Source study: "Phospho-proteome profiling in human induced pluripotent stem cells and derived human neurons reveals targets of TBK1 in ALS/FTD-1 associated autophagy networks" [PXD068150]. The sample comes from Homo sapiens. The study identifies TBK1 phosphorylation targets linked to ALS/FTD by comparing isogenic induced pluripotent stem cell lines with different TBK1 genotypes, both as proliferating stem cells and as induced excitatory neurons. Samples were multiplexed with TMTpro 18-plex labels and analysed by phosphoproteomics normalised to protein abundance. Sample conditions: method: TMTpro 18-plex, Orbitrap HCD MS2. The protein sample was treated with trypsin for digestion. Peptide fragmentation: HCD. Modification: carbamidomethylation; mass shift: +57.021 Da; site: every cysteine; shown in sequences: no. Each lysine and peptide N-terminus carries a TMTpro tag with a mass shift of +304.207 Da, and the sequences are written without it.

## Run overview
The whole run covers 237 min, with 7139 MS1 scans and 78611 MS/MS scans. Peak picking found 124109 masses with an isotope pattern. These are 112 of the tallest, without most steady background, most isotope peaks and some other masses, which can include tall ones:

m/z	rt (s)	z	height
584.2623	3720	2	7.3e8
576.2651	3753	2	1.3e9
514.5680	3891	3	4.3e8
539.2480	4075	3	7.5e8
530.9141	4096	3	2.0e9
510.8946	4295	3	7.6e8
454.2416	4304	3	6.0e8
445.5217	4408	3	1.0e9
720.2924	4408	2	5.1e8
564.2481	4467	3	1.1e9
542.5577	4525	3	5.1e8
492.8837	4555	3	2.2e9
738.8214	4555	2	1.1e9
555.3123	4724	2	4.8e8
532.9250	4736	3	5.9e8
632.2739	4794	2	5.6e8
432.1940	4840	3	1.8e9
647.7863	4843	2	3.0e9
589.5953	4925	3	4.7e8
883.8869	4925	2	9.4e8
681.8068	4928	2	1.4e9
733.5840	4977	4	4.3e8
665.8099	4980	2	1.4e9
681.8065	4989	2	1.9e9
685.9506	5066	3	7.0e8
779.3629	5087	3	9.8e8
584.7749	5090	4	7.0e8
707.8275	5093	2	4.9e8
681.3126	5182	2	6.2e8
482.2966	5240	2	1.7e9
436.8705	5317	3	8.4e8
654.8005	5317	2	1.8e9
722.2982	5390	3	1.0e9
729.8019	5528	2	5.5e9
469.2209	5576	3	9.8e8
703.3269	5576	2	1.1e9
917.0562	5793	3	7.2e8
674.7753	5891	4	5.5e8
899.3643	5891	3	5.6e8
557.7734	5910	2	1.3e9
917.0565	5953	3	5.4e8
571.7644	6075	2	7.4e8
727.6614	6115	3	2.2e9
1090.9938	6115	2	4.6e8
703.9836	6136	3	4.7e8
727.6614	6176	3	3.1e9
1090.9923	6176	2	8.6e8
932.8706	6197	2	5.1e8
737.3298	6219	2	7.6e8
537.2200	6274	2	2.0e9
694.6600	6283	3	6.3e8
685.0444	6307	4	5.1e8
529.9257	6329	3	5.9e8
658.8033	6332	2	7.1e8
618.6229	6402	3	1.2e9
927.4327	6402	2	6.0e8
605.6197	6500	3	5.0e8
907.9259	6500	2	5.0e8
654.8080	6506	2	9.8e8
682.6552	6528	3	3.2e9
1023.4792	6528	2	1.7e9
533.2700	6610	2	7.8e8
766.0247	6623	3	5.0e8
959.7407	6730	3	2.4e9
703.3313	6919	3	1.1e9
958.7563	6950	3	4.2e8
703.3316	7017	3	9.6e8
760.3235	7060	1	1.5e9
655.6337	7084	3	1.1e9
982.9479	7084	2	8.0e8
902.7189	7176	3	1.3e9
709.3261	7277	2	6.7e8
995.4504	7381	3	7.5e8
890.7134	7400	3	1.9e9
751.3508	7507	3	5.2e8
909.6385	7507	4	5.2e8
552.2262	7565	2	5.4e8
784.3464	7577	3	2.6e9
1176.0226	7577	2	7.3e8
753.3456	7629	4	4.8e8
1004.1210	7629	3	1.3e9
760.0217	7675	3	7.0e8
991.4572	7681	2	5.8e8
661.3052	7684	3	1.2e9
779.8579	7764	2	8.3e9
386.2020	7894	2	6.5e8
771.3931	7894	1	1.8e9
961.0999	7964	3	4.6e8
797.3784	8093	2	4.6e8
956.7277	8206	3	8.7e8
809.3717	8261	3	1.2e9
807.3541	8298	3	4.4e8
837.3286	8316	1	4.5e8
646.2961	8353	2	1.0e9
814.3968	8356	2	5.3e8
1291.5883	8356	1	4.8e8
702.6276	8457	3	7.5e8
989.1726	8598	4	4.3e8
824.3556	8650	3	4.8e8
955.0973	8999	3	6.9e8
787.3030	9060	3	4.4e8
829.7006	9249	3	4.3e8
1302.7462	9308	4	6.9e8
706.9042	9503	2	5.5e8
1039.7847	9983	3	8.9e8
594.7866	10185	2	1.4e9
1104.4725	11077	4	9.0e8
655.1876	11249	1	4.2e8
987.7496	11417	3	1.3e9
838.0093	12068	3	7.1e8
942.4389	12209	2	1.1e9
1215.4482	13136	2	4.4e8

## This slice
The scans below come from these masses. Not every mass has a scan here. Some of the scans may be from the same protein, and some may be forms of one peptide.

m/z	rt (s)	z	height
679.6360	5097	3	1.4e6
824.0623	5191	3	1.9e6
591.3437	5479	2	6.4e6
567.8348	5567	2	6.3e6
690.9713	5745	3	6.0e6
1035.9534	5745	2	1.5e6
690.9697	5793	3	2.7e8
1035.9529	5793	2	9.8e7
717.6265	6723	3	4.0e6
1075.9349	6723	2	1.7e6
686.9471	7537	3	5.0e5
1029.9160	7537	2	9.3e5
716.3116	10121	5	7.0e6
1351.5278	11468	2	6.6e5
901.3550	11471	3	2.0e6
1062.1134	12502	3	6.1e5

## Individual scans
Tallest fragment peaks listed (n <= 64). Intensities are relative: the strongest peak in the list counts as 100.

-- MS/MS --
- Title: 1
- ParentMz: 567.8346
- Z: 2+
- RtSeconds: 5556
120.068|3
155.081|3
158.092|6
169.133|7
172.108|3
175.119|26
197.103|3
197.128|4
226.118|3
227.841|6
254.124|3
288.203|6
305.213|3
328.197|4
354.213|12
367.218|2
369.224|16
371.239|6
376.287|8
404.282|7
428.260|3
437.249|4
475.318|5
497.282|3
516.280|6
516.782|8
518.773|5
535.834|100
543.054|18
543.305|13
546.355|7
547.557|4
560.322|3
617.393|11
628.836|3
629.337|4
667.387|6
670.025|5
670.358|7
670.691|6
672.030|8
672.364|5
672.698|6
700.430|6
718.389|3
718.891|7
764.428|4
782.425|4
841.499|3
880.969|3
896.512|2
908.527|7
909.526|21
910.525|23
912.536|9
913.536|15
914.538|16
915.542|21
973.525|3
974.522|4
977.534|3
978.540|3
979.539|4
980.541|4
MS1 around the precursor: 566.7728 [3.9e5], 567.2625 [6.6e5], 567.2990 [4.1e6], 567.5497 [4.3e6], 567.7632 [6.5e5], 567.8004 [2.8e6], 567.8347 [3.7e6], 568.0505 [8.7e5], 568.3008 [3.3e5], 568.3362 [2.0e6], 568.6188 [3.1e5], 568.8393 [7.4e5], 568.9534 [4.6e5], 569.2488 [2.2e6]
Matched peaks: 175.119 -> y1+ | 371.239 -> y3+ | 404.282 -> b1+ | 475.318 -> b2+ | 546.355 -> b3+ | 617.393 -> b4+ | 764.428 -> b5+ | 158.092 -> y1-NH3+ | 354.213 -> y3-NH3+ | 667.387 -> y7-CH4SO+ | 700.430 -> b5-CH4SO+ | 376.287 -> a1+ | 535.834 -> p-CH4SO++ | 305.213 -> intact tag
Potential peptides:
#1 VAAAM(+15.99)PVR (prob. 99%)

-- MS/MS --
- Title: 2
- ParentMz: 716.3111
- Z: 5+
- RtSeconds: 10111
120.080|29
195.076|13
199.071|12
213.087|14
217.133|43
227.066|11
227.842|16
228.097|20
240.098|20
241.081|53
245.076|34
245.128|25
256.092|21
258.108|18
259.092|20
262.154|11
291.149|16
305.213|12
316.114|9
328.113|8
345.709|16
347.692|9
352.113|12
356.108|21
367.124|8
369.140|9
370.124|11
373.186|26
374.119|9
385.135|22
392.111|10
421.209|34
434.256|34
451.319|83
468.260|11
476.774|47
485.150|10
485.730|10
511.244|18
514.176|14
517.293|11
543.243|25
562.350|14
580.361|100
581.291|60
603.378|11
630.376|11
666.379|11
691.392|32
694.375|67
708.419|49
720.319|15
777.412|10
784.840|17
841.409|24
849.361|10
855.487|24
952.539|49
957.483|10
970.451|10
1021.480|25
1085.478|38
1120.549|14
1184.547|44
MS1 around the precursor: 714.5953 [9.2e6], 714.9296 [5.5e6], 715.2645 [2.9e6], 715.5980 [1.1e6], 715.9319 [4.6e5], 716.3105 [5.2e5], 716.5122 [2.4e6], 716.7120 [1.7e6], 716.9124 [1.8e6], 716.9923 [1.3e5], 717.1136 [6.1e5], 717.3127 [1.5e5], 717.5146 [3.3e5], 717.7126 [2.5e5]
Matched peaks: 451.319 -> y1+ | 580.361 -> y2+ | 708.419 -> y3+ | 855.487 -> y4+ | 952.539 -> y5+ | 476.774 -> y5++ | 434.256 -> b1+ | 581.291 -> b2+ | 694.375 -> b3+ | 841.409 -> b4+ | 970.451 -> b5+ | 1085.478 -> b6+ | 1184.547 -> b7+ | 562.350 -> y2-H2O+ | 691.392 -> y3-NH3+ | 345.709 -> y3-H2O++ | 468.260 -> y5-NH3++ | 517.293 -> b2-CH4SO+ | 630.376 -> b3-CH4SO+ | 777.412 -> b4-CH4SO+ | 1021.480 -> b6-CH4SO+ | 1120.549 -> b7-CH4SO+ | 666.379 -> a3+ | 217.133 -> int. PF-CO | 227.066 -> int. ED-H2O | 240.098 -> int. EQ-H2O | 241.081 -> int. EE-H2O | 245.076 -> int. ED | 245.128 -> int. PF | 258.108 -> int. EQ | 259.092 -> int. EE | 316.114 -> int. DEA | 356.108 -> int. EED-H2O | 373.186 -> int. PFQ | 374.119 -> int. EED | 392.111 -> int. M(+15.99)ED | 120.080 -> immonium F | 305.213 -> intact tag
Potential peptides:
#1 EM(+15.99)LM(+15.99)EDVGS(+79.97)EEEQEEEDEAPFQEK (prob. 99%)

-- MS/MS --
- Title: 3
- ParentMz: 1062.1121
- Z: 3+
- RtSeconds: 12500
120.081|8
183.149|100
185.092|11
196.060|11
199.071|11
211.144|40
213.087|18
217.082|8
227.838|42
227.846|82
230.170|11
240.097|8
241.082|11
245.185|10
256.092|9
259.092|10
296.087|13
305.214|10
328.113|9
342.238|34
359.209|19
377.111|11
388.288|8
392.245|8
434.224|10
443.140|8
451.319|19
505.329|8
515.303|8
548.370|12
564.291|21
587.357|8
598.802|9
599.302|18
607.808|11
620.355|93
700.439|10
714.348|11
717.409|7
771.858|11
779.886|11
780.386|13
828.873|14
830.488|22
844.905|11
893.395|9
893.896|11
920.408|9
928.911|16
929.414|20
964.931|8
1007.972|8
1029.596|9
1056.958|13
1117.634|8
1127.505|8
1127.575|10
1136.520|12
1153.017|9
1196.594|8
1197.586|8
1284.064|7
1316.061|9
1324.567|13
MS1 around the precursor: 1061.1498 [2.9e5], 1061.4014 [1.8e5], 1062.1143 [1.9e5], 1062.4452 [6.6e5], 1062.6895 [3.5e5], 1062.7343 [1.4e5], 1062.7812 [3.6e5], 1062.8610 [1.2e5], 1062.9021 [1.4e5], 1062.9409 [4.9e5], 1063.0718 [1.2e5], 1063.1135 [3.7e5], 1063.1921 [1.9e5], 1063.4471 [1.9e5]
Matched peaks: 245.185 -> y2+ | 342.238 -> y3+ | 1127.575 -> b7+ | 564.291 -> b7++ | 607.808 -> b8++ | 828.873 -> b12++ | 893.395 -> b13++ | 928.911 -> b14++ | 587.357 -> b3-H3PO4+ | 700.439 -> b4-H3PO4+ | 434.224 -> b5-H2O++ | 1029.596 -> b7-H3PO4+ | 515.303 -> b7-H3PO4++ | 1196.594 -> b8-H2O+ | 1197.586 -> b8-NH3+ | 598.802 -> b8-H2O++ | 779.886 -> b12-H3PO4++ | 920.408 -> b14-NH3++ | 328.113 -> int. PDD | 377.111 -> int. NM(+15.99)D | 443.140 -> int. PDDD | 305.214 -> intact tag | 780.386 -> b12-H3PO4++ iso1 | 893.896 -> b13++ iso1 | 929.414 -> b14++ iso1
Potential peptides:
#1 GRS(+79.97)LSLESPDDDEAAS(+79.97)DQENM(+15.99)DPIL (prob. 50%)
#2 GRSLS(+79.97)LESPDDDEAAS(+79.97)DQENM(+15.99)DPIL (prob. 35%)
The doubt is over which residue is modified.

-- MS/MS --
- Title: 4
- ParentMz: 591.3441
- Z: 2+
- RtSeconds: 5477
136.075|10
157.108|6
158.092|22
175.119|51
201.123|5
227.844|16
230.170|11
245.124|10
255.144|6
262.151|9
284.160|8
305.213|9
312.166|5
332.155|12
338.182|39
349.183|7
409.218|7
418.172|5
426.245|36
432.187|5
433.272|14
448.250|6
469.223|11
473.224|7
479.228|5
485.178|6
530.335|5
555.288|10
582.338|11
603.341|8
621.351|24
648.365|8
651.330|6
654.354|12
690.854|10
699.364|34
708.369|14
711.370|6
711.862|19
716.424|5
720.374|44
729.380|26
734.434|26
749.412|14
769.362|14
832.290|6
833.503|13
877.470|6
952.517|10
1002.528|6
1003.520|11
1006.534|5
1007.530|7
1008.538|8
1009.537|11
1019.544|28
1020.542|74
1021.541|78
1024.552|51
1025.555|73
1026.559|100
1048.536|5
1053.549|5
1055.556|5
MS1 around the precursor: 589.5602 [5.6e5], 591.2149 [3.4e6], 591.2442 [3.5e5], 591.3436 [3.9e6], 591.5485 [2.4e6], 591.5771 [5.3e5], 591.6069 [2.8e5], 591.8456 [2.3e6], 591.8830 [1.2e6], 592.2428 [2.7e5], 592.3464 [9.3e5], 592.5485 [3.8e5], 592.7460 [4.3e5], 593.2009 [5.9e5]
Matched peaks: 175.119 -> y1+ | 262.151 -> y2+ | 349.183 -> y3+ | 448.250 -> y4+ | 648.365 -> y6+ | 749.412 -> y7+ | 433.272 -> b1+ | 621.351 -> b3+ | 734.434 -> b4+ | 833.503 -> b5+ | 157.108 -> y1-H2O+ | 158.092 -> y1-NH3+ | 245.124 -> y2-NH3+ | 332.155 -> y3-NH3+ | 603.341 -> b3-H2O+ | 716.424 -> b4-H2O+ | 582.338 -> p-H2O++ | 305.213 -> intact tag
Potential peptides:
#1 QTSLVSSR (prob. 99%)

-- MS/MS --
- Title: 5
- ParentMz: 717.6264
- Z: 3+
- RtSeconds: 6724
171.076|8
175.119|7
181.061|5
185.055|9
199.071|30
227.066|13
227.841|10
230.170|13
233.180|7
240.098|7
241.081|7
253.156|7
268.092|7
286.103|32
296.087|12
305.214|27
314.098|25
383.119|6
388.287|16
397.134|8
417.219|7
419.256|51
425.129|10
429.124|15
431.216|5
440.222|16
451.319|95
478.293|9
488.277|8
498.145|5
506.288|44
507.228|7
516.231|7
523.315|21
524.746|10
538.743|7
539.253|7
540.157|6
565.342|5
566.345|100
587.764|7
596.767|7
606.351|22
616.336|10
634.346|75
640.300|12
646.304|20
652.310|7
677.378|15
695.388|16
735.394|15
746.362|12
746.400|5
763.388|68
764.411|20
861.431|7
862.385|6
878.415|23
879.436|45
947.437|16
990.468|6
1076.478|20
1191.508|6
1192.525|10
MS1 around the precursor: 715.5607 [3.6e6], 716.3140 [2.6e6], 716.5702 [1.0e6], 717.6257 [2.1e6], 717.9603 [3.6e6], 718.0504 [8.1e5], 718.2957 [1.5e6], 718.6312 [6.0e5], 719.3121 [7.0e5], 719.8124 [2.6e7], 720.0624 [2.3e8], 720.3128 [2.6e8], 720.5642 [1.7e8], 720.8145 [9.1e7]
Matched peaks: 451.319 -> y1+ | 566.345 -> y2+ | 695.388 -> y3+ | 862.385 -> y4+ | 419.256 -> b1+ | 506.288 -> b2+ | 634.346 -> b3+ | 763.388 -> b4+ | 878.415 -> b5+ | 677.378 -> y3-H2O+ | 764.411 -> y4-H3PO4+ | 879.436 -> y5-H3PO4+ | 440.222 -> y5-H3PO4++ | 488.277 -> b2-H2O+ | 616.336 -> b3-H2O+ | 746.362 -> b4-NH3+ | 947.437 -> b6-H3PO4+ | 1076.478 -> b7-H3PO4+ | 1191.508 -> b8-H3PO4+ | 478.293 -> a2+ | 606.351 -> a3+ | 735.394 -> a4+ | 305.214 -> intact tag
Potential peptides:
#1 NSQEDS(+79.97)EDS(+79.97)EDK (prob. 99%)

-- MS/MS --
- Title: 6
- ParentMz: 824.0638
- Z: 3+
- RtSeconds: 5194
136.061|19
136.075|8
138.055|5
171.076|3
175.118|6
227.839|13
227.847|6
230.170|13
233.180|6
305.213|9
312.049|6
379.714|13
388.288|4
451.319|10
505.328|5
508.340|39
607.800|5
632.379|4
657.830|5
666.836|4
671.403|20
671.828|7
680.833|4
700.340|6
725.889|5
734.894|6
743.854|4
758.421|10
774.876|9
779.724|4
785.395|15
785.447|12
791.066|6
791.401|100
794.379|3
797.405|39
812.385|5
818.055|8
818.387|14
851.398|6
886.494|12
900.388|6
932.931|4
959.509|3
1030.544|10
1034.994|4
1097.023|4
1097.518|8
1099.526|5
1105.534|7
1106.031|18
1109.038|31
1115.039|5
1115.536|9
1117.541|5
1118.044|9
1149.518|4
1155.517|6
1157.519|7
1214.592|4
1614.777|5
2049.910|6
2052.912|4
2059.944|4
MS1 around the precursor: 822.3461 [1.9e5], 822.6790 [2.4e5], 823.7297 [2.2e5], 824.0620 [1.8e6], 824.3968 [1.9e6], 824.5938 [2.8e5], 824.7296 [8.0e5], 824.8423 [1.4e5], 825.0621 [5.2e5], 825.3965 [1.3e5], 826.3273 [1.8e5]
Matched peaks: 451.319 -> y1+ | 508.340 -> y2+ | 671.403 -> y3+ | 785.447 -> y4+ | 886.494 -> y5+ | 1030.544 -> y7+ | 1614.777 -> y16+ | 632.379 -> b3+ | 900.388 -> b18++ | 758.421 -> b5-H3PO4+ | 379.714 -> b5-H3PO4++ | 1214.592 -> b13-H3PO4+ | 607.800 -> b13-H3PO4++ | 671.828 -> b14-H3PO4++ | 700.340 -> b15-H3PO4++ | 743.854 -> b16-H3PO4++ | 794.379 -> b17-H3PO4++ | 851.398 -> b18-H3PO4++ | 932.931 -> b19-H3PO4++ | 791.401 -> p-H3PO4+++ | 818.055 -> p-H2O+++ | 818.387 -> p-NH3+++ | 136.075 -> immonium Y | 305.213 -> intact tag
Potential peptides:
#1 GNRGS(+79.97)GGGGGGGGQGSTNYGK (prob. 99%)

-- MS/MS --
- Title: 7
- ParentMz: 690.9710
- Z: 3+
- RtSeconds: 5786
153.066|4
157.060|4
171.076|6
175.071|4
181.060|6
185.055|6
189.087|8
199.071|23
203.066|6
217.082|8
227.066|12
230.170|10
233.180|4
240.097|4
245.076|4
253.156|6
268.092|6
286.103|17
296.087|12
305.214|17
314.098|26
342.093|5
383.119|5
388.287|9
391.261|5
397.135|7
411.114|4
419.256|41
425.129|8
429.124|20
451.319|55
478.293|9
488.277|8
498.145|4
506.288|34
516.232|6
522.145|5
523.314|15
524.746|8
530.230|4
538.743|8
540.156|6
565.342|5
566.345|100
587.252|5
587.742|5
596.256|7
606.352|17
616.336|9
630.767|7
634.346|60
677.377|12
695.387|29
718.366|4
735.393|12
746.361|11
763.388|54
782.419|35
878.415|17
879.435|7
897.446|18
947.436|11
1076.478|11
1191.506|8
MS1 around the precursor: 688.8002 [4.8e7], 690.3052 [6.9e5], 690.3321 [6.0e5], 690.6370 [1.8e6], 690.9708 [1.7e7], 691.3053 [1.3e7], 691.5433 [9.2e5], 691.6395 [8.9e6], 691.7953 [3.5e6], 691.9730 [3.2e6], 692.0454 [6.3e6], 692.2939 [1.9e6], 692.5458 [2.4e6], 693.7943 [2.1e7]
Against scan 5, this peptide measures about 79.97 Da lighter. Shared peaks include scan 5's b1+, b2+, b3+, b4+, b5+, y1+, y2+ and y3+. Moved by the same mass: scan 5's y4+ to 782.419.
Matched peaks: 451.319 -> y1+ | 566.345 -> y2+ | 695.387 -> y3+ | 782.419 -> y4+ | 897.446 -> y5+ | 419.256 -> b1+ | 506.288 -> b2+ | 634.346 -> b3+ | 763.388 -> b4+ | 878.415 -> b5+ | 677.377 -> y3-H2O+ | 879.435 -> y5-H2O+ | 488.277 -> b2-H2O+ | 616.336 -> b3-H2O+ | 746.361 -> b4-NH3+ | 947.436 -> b6-H3PO4+ | 1076.478 -> b7-H3PO4+ | 1191.506 -> b8-H3PO4+ | 391.261 -> a1+ | 478.293 -> a2+ | 606.352 -> a3+ | 735.393 -> a4+ | 175.071 -> int. DS-CO | 185.055 -> int. DS-H2O | 189.087 -> int. SE-CO | 199.071 -> int. SE-H2O | 203.066 -> int. DS | 217.082 -> int. SE | 227.066 -> int. ED-H2O | 245.076 -> int. ED | 305.214 -> intact tag
Potential peptides:
#1 NSQEDS(+79.97)EDSEDK (prob. 99%)

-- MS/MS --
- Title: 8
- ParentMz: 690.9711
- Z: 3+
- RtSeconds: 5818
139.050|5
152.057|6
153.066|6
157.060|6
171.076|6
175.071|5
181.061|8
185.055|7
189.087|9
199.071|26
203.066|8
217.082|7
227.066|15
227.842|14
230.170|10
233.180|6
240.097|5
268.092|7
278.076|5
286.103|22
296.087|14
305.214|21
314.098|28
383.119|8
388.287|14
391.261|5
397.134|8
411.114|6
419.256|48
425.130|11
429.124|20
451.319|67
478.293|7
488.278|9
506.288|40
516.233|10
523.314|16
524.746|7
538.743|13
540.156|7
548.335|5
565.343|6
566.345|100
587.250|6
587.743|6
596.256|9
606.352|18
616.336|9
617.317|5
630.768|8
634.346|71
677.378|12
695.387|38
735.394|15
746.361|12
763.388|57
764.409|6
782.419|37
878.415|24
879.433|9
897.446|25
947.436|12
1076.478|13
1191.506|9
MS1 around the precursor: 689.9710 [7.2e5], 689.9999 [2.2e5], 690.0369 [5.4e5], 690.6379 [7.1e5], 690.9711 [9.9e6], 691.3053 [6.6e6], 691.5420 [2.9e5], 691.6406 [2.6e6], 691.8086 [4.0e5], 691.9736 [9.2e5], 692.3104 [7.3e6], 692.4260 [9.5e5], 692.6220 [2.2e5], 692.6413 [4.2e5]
Same precursor as scan 7. Recurring here: scan 7's b3+, b4+, b5+, y1+, y2+, y3+, y4+ and y5+.
Matched peaks: 451.319 -> y1+ | 566.345 -> y2+ | 695.387 -> y3+ | 782.419 -> y4+ | 897.446 -> y5+ | 419.256 -> b1+ | 506.288 -> b2+ | 634.346 -> b3+ | 763.388 -> b4+ | 878.415 -> b5+ | 548.335 -> y2-H2O+ | 677.378 -> y3-H2O+ | 764.409 -> y4-H2O+ | 879.433 -> y5-H2O+ | 488.278 -> b2-H2O+ | 616.336 -> b3-H2O+ | 617.317 -> b3-NH3+ | 746.361 -> b4-NH3+ | 947.436 -> b6-H3PO4+ | 1076.478 -> b7-H3PO4+ | 1191.506 -> b8-H3PO4+ | 391.261 -> a1+ | 478.293 -> a2+ | 606.352 -> a3+ | 735.394 -> a4+ | 175.071 -> int. DS-CO | 185.055 -> int. DS-H2O | 189.087 -> int. SE-CO | 199.071 -> int. SE-H2O | 203.066 -> int. DS | 217.082 -> int. SE | 305.214 -> intact tag
Potential peptides:
#1 NSQEDS(+79.97)EDSEDK (prob. 99%)

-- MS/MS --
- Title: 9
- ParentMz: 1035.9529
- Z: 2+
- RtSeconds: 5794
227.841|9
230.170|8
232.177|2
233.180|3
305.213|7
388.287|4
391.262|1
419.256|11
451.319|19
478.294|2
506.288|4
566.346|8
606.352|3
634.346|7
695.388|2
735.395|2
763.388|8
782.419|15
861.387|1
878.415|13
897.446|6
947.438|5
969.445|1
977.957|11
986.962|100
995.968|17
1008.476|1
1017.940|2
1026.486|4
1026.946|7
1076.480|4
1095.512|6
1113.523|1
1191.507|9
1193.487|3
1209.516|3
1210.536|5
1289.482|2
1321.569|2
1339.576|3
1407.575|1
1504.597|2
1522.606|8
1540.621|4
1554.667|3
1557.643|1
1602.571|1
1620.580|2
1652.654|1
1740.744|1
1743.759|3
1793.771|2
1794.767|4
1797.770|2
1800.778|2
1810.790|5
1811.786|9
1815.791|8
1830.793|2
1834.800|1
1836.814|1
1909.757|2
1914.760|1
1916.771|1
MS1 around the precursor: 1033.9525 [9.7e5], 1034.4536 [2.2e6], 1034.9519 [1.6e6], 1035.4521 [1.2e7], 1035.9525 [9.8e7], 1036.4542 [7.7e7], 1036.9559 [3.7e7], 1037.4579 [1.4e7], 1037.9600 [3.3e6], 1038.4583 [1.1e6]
Same neutral mass as scan 7, at another charge and at about the same time. The peaks in common include scan 7's b3+, b4+, b5+, y1+, y2+, y3+, y4+ and y5+.
Matched peaks: 451.319 -> y1+ | 566.346 -> y2+ | 695.388 -> y3+ | 782.419 -> y4+ | 897.446 -> y5+ | 1026.486 -> y6+ | 1193.487 -> y7+ | 1652.654 -> y11+ | 419.256 -> b1+ | 506.288 -> b2+ | 634.346 -> b3+ | 763.388 -> b4+ | 878.415 -> b5+ | 1289.482 -> b8+ | 1620.580 -> b11+ | 1008.476 -> y6-H2O+ | 1095.512 -> y7-H3PO4+ | 1210.536 -> y8-H3PO4+ | 1339.576 -> y9-H3PO4+ | 1554.667 -> y11-H3PO4+ | 861.387 -> b5-NH3+ | 947.438 -> b6-H3PO4+ | 1076.480 -> b7-H3PO4+ | 1191.507 -> b8-H3PO4+ | 1407.575 -> b10-H3PO4+ | 1522.606 -> b11-H3PO4+ | 1602.571 -> b11-H2O+ | 391.262 -> a1+ | 478.294 -> a2+ | 606.352 -> a3+ | 735.395 -> a4+ | 986.962 -> p-H3PO4++ | 1026.946 -> p-H2O++ | 305.213 -> intact tag
Potential peptides:
#1 NSQEDS(+79.97)EDSEDK (prob. 99%)

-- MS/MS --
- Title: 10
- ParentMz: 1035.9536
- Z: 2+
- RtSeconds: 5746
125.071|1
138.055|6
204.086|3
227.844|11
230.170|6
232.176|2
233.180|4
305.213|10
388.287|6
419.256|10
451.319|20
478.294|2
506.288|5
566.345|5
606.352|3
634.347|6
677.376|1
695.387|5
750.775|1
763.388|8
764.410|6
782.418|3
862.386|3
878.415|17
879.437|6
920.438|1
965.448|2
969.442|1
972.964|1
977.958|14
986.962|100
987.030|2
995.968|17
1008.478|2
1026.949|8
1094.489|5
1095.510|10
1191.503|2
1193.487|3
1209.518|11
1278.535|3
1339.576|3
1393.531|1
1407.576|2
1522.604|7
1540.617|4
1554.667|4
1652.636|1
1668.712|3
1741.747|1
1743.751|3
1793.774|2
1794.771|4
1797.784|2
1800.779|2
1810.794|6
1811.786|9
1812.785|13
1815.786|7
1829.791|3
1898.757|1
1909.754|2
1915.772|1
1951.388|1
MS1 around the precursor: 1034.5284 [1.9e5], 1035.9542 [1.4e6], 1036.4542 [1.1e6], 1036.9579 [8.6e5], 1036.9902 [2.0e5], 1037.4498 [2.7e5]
The same neutral mass as scan 8, at another charge. A modification may sit on another residue here, which would move the fragments between the two sites. Shared peaks include that scan's b1+, b2+, b3+, b4+, b5+, y1+, y2+ and y3+.
Matched peaks: 451.319 -> y1+ | 566.345 -> y2+ | 695.387 -> y3+ | 862.386 -> y4+ | 1193.487 -> y7+ | 1652.636 -> y11+ | 419.256 -> b1+ | 506.288 -> b2+ | 634.347 -> b3+ | 763.388 -> b4+ | 878.415 -> b5+ | 965.448 -> b6+ | 1094.489 -> b7+ | 1209.518 -> b8+ | 677.376 -> y3-H2O+ | 764.410 -> y4-H3PO4+ | 879.437 -> y5-H3PO4+ | 1008.478 -> y6-H3PO4+ | 1095.510 -> y7-H3PO4+ | 1339.576 -> y9-H3PO4+ | 1554.667 -> y11-H3PO4+ | 1191.503 -> b8-H2O+ | 1278.535 -> b9-H3PO4+ | 1407.576 -> b10-H3PO4+ | 1522.604 -> b11-H3PO4+ | 478.294 -> a2+ | 606.352 -> a3+ | 986.962 -> p-H3PO4++ | 1026.949 -> p-H2O++ | 305.213 -> intact tag
Potential peptides:
#1 NSQEDSEDS(+79.97)EDK (prob. 99%)

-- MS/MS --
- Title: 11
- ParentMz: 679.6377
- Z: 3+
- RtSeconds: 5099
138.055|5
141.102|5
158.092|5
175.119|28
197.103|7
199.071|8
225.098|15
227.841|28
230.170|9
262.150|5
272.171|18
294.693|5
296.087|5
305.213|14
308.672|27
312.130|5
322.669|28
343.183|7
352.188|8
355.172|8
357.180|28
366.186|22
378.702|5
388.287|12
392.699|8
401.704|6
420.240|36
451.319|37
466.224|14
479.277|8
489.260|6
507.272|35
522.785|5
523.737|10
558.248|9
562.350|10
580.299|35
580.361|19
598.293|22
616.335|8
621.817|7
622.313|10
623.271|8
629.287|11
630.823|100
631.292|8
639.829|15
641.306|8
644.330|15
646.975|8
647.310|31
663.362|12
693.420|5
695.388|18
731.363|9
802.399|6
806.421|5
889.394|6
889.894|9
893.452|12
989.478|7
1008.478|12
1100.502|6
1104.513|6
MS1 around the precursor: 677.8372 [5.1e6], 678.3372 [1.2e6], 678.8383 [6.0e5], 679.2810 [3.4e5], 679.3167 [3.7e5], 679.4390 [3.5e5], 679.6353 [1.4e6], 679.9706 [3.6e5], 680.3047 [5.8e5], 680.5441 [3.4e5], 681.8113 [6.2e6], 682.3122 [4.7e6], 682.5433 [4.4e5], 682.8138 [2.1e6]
Matched peaks: 451.319 -> y1+ | 580.361 -> y2+ | 695.388 -> y3+ | 420.240 -> b1+ | 507.272 -> b2+ | 644.330 -> b3+ | 322.669 -> b3++ | 731.363 -> b4+ | 366.186 -> b4++ | 802.399 -> b5+ | 401.704 -> b5++ | 466.224 -> b6++ | 523.737 -> b7++ | 562.350 -> y2-H2O+ | 806.421 -> y4-H2O+ | 893.452 -> y5-H3PO4+ | 1008.478 -> y6-H3PO4+ | 489.260 -> b2-H2O+ | 357.180 -> b4-H2O++ | 392.699 -> b5-H2O++ | 558.248 -> b8-H3PO4++ | 479.277 -> a2+ | 616.335 -> a3+ | 646.975 -> p-H3PO4+++ | 197.103 -> int. SH-CO | 225.098 -> int. SH | 312.130 -> int. SHS | 305.213 -> intact tag
Potential peptides:
#1 DSHSAEDS(+79.97)EDEK (prob. 99%)

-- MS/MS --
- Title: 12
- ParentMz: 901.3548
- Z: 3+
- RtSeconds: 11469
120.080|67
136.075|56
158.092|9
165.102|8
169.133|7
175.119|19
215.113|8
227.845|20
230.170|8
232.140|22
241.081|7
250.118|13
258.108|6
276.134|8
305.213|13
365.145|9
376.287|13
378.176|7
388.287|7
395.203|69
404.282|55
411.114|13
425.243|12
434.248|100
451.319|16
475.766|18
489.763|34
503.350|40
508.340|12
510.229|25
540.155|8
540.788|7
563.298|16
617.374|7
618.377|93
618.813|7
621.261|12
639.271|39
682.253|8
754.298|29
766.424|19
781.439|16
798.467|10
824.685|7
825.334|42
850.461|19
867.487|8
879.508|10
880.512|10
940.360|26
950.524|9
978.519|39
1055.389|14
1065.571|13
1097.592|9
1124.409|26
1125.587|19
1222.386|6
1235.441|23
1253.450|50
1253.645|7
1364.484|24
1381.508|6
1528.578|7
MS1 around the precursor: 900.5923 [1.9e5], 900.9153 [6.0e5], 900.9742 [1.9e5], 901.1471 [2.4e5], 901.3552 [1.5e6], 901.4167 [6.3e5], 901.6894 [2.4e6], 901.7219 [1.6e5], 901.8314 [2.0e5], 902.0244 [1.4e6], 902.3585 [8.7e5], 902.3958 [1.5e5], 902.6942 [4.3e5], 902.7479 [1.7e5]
Matched peaks: 175.119 -> y1+ | 232.140 -> y2+ | 395.203 -> y3+ | 510.229 -> y4+ | 639.271 -> y5+ | 754.298 -> y6+ | 825.334 -> y7+ | 940.360 -> y8+ | 1055.389 -> y9+ | 1222.386 -> y10+ | 404.282 -> b1+ | 503.350 -> b2+ | 618.377 -> b3+ | 781.439 -> b4+ | 158.092 -> y1-NH3+ | 215.113 -> y2-NH3+ | 378.176 -> y3-NH3+ | 621.261 -> y5-H2O+ | 1124.409 -> y10-H3PO4+ | 1253.450 -> y11-H3PO4+ | 1381.508 -> y12-H3PO4+ | 1528.578 -> y13-H3PO4+ | 850.461 -> b5-H3PO4+ | 978.519 -> b6-H3PO4+ | 1125.587 -> b7-H3PO4+ | 1253.645 -> b8-H3PO4+ | 376.287 -> a1+ | 258.108 -> int. QE | 276.134 -> int. QF | 120.080 -> immonium F | 136.075 -> immonium Y | 305.213 -> intact tag
Potential peptides:
#1 VVDYS(+79.97)QFQES(+79.97)DDADEDYGR (prob. 99%)

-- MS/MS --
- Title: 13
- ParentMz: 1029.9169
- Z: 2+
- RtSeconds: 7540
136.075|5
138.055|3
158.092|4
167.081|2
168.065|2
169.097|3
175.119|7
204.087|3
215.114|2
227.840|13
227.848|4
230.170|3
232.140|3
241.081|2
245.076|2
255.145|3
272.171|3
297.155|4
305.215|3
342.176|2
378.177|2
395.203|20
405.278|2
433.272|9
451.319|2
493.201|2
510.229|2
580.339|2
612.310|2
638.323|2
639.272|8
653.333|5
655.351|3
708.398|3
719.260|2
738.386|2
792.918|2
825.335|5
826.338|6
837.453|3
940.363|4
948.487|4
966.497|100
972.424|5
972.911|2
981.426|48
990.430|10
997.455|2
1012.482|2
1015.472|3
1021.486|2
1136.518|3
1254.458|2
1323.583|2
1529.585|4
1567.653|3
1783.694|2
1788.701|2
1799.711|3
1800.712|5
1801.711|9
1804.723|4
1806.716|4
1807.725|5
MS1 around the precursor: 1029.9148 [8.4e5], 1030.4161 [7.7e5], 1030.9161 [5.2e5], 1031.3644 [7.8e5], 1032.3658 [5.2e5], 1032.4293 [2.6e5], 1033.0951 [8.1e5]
Relative to scan 12, this peptide measures about 643.22 Da lighter. The peaks in common include that scan's y1+, y2+, y3+, y4+, y5+, y7+ and y8+.
Matched peaks: 175.119 -> y1+ | 232.140 -> y2+ | 395.203 -> y3+ | 510.229 -> y4+ | 639.272 -> y5+ | 825.335 -> y7+ | 940.363 -> y8+ | 433.272 -> b1+ | 580.339 -> b2+ | 708.398 -> b3+ | 158.092 -> y1-NH3+ | 215.114 -> y2-NH3+ | 378.177 -> y3-NH3+ | 493.201 -> y4-NH3+ | 1021.486 -> b6-H3PO4+ | 1136.518 -> b7-H3PO4+ | 405.278 -> a1+ | 136.075 -> immonium Y | 305.215 -> intact tag
Potential peptides:
#1 QFQES(+79.97)DDADEDYGR (prob. 99%)

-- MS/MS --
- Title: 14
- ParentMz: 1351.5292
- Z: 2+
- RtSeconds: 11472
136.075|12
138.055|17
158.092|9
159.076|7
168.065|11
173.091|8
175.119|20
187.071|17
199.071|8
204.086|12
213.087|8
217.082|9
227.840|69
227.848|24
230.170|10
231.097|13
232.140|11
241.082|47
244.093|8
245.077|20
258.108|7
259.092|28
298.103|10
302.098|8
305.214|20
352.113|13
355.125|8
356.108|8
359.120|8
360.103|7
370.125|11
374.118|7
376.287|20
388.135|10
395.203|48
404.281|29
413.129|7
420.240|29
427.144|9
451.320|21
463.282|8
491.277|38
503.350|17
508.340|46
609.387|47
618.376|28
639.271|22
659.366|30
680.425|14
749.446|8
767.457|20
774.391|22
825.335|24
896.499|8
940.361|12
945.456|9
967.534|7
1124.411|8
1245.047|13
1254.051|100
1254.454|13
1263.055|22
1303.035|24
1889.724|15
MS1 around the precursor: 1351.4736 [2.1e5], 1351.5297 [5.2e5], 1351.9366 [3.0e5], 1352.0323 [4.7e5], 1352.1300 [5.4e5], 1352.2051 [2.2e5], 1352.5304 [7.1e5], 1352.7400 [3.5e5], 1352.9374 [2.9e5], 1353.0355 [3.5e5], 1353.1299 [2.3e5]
Same neutral mass as scan 12, in a different charge state and at about the same time. Shared peaks include scan 12's b2+, b3+, y1+, y2+, y3+, y5+, y7+ and y8+.
Matched peaks: 175.119 -> y1+ | 232.140 -> y2+ | 395.203 -> y3+ | 639.271 -> y5+ | 825.335 -> y7+ | 940.361 -> y8+ | 404.281 -> b1+ | 503.350 -> b2+ | 618.376 -> b3+ | 158.092 -> y1-NH3+ | 1124.411 -> y10-H3PO4+ | 376.287 -> a1+ | 302.098 -> int. DDA | 360.103 -> int. DED | 136.075 -> immonium Y | 305.214 -> intact tag
Potential peptides:
#1 VVDYS(+79.97)QFQES(+79.97)DDADEDYGR (prob. 50%)
#2 VVDY(+79.97)SQFQES(+79.97)DDADEDYGR (prob. 25%)
#3 VVDY(+79.97)S(+79.97)QFQESDDADEDYGR (prob. 20%)
The doubt is over which residue is modified.

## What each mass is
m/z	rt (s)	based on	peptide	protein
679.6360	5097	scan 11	DSHSAEDS(+79.97)EDEK	NUCKS1
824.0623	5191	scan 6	GNRGS(+79.97)GGGGGGGGQGSTNYGK	HNRNPAB
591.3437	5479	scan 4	QTSLVSSR	SNW1
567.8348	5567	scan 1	VAAAM(+15.99)PVR	SNW1
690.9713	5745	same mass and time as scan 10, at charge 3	NSQEDSEDS(+79.97)EDK	NUCKS1
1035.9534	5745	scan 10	NSQEDSEDS(+79.97)EDK	NUCKS1
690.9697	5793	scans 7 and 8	NSQEDS(+79.97)EDSEDK	NUCKS1
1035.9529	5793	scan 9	NSQEDS(+79.97)EDSEDK	NUCKS1
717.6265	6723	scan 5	NSQEDS(+79.97)EDS(+79.97)EDK	NUCKS1
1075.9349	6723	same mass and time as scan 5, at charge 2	NSQEDS(+79.97)EDS(+79.97)EDK	NUCKS1
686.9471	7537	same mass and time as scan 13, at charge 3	QFQES(+79.97)DDADEDYGR	NUCKS1
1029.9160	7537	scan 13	QFQES(+79.97)DDADEDYGR	NUCKS1
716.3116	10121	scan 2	EM(+15.99)LM(+15.99)EDVGS(+79.97)EEEQEEEDEAPFQEK	NUCKS1
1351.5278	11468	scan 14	VVDYS(+79.97)QFQES(+79.97)DDADEDYGR (site uncertain)	NUCKS1
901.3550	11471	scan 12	VVDYS(+79.97)QFQES(+79.97)DDADEDYGR	NUCKS1
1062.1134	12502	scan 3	GRS(+79.97)LSLESPDDDEAAS(+79.97)DQENM(+15.99)DPIL (site uncertain)	PIF1

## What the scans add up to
- Scans 1 and 4: 2 peptides of SNW domain-containing protein 1 (SNW1, Q13573). These scans cover residues 31-38 and 159-166 of its 536 residues.
- Scans 2, 5, 7, 8, 9, 10, 11, 12, 13 and 14: 5 peptides of Nuclear ubiquitous casein and cyclin-dependent kinase substrate 1 (NUCKS1, Q9H1E3). These scans cover residues 10-28, 53-64, 72-83 and 105-128 of its 243 residues.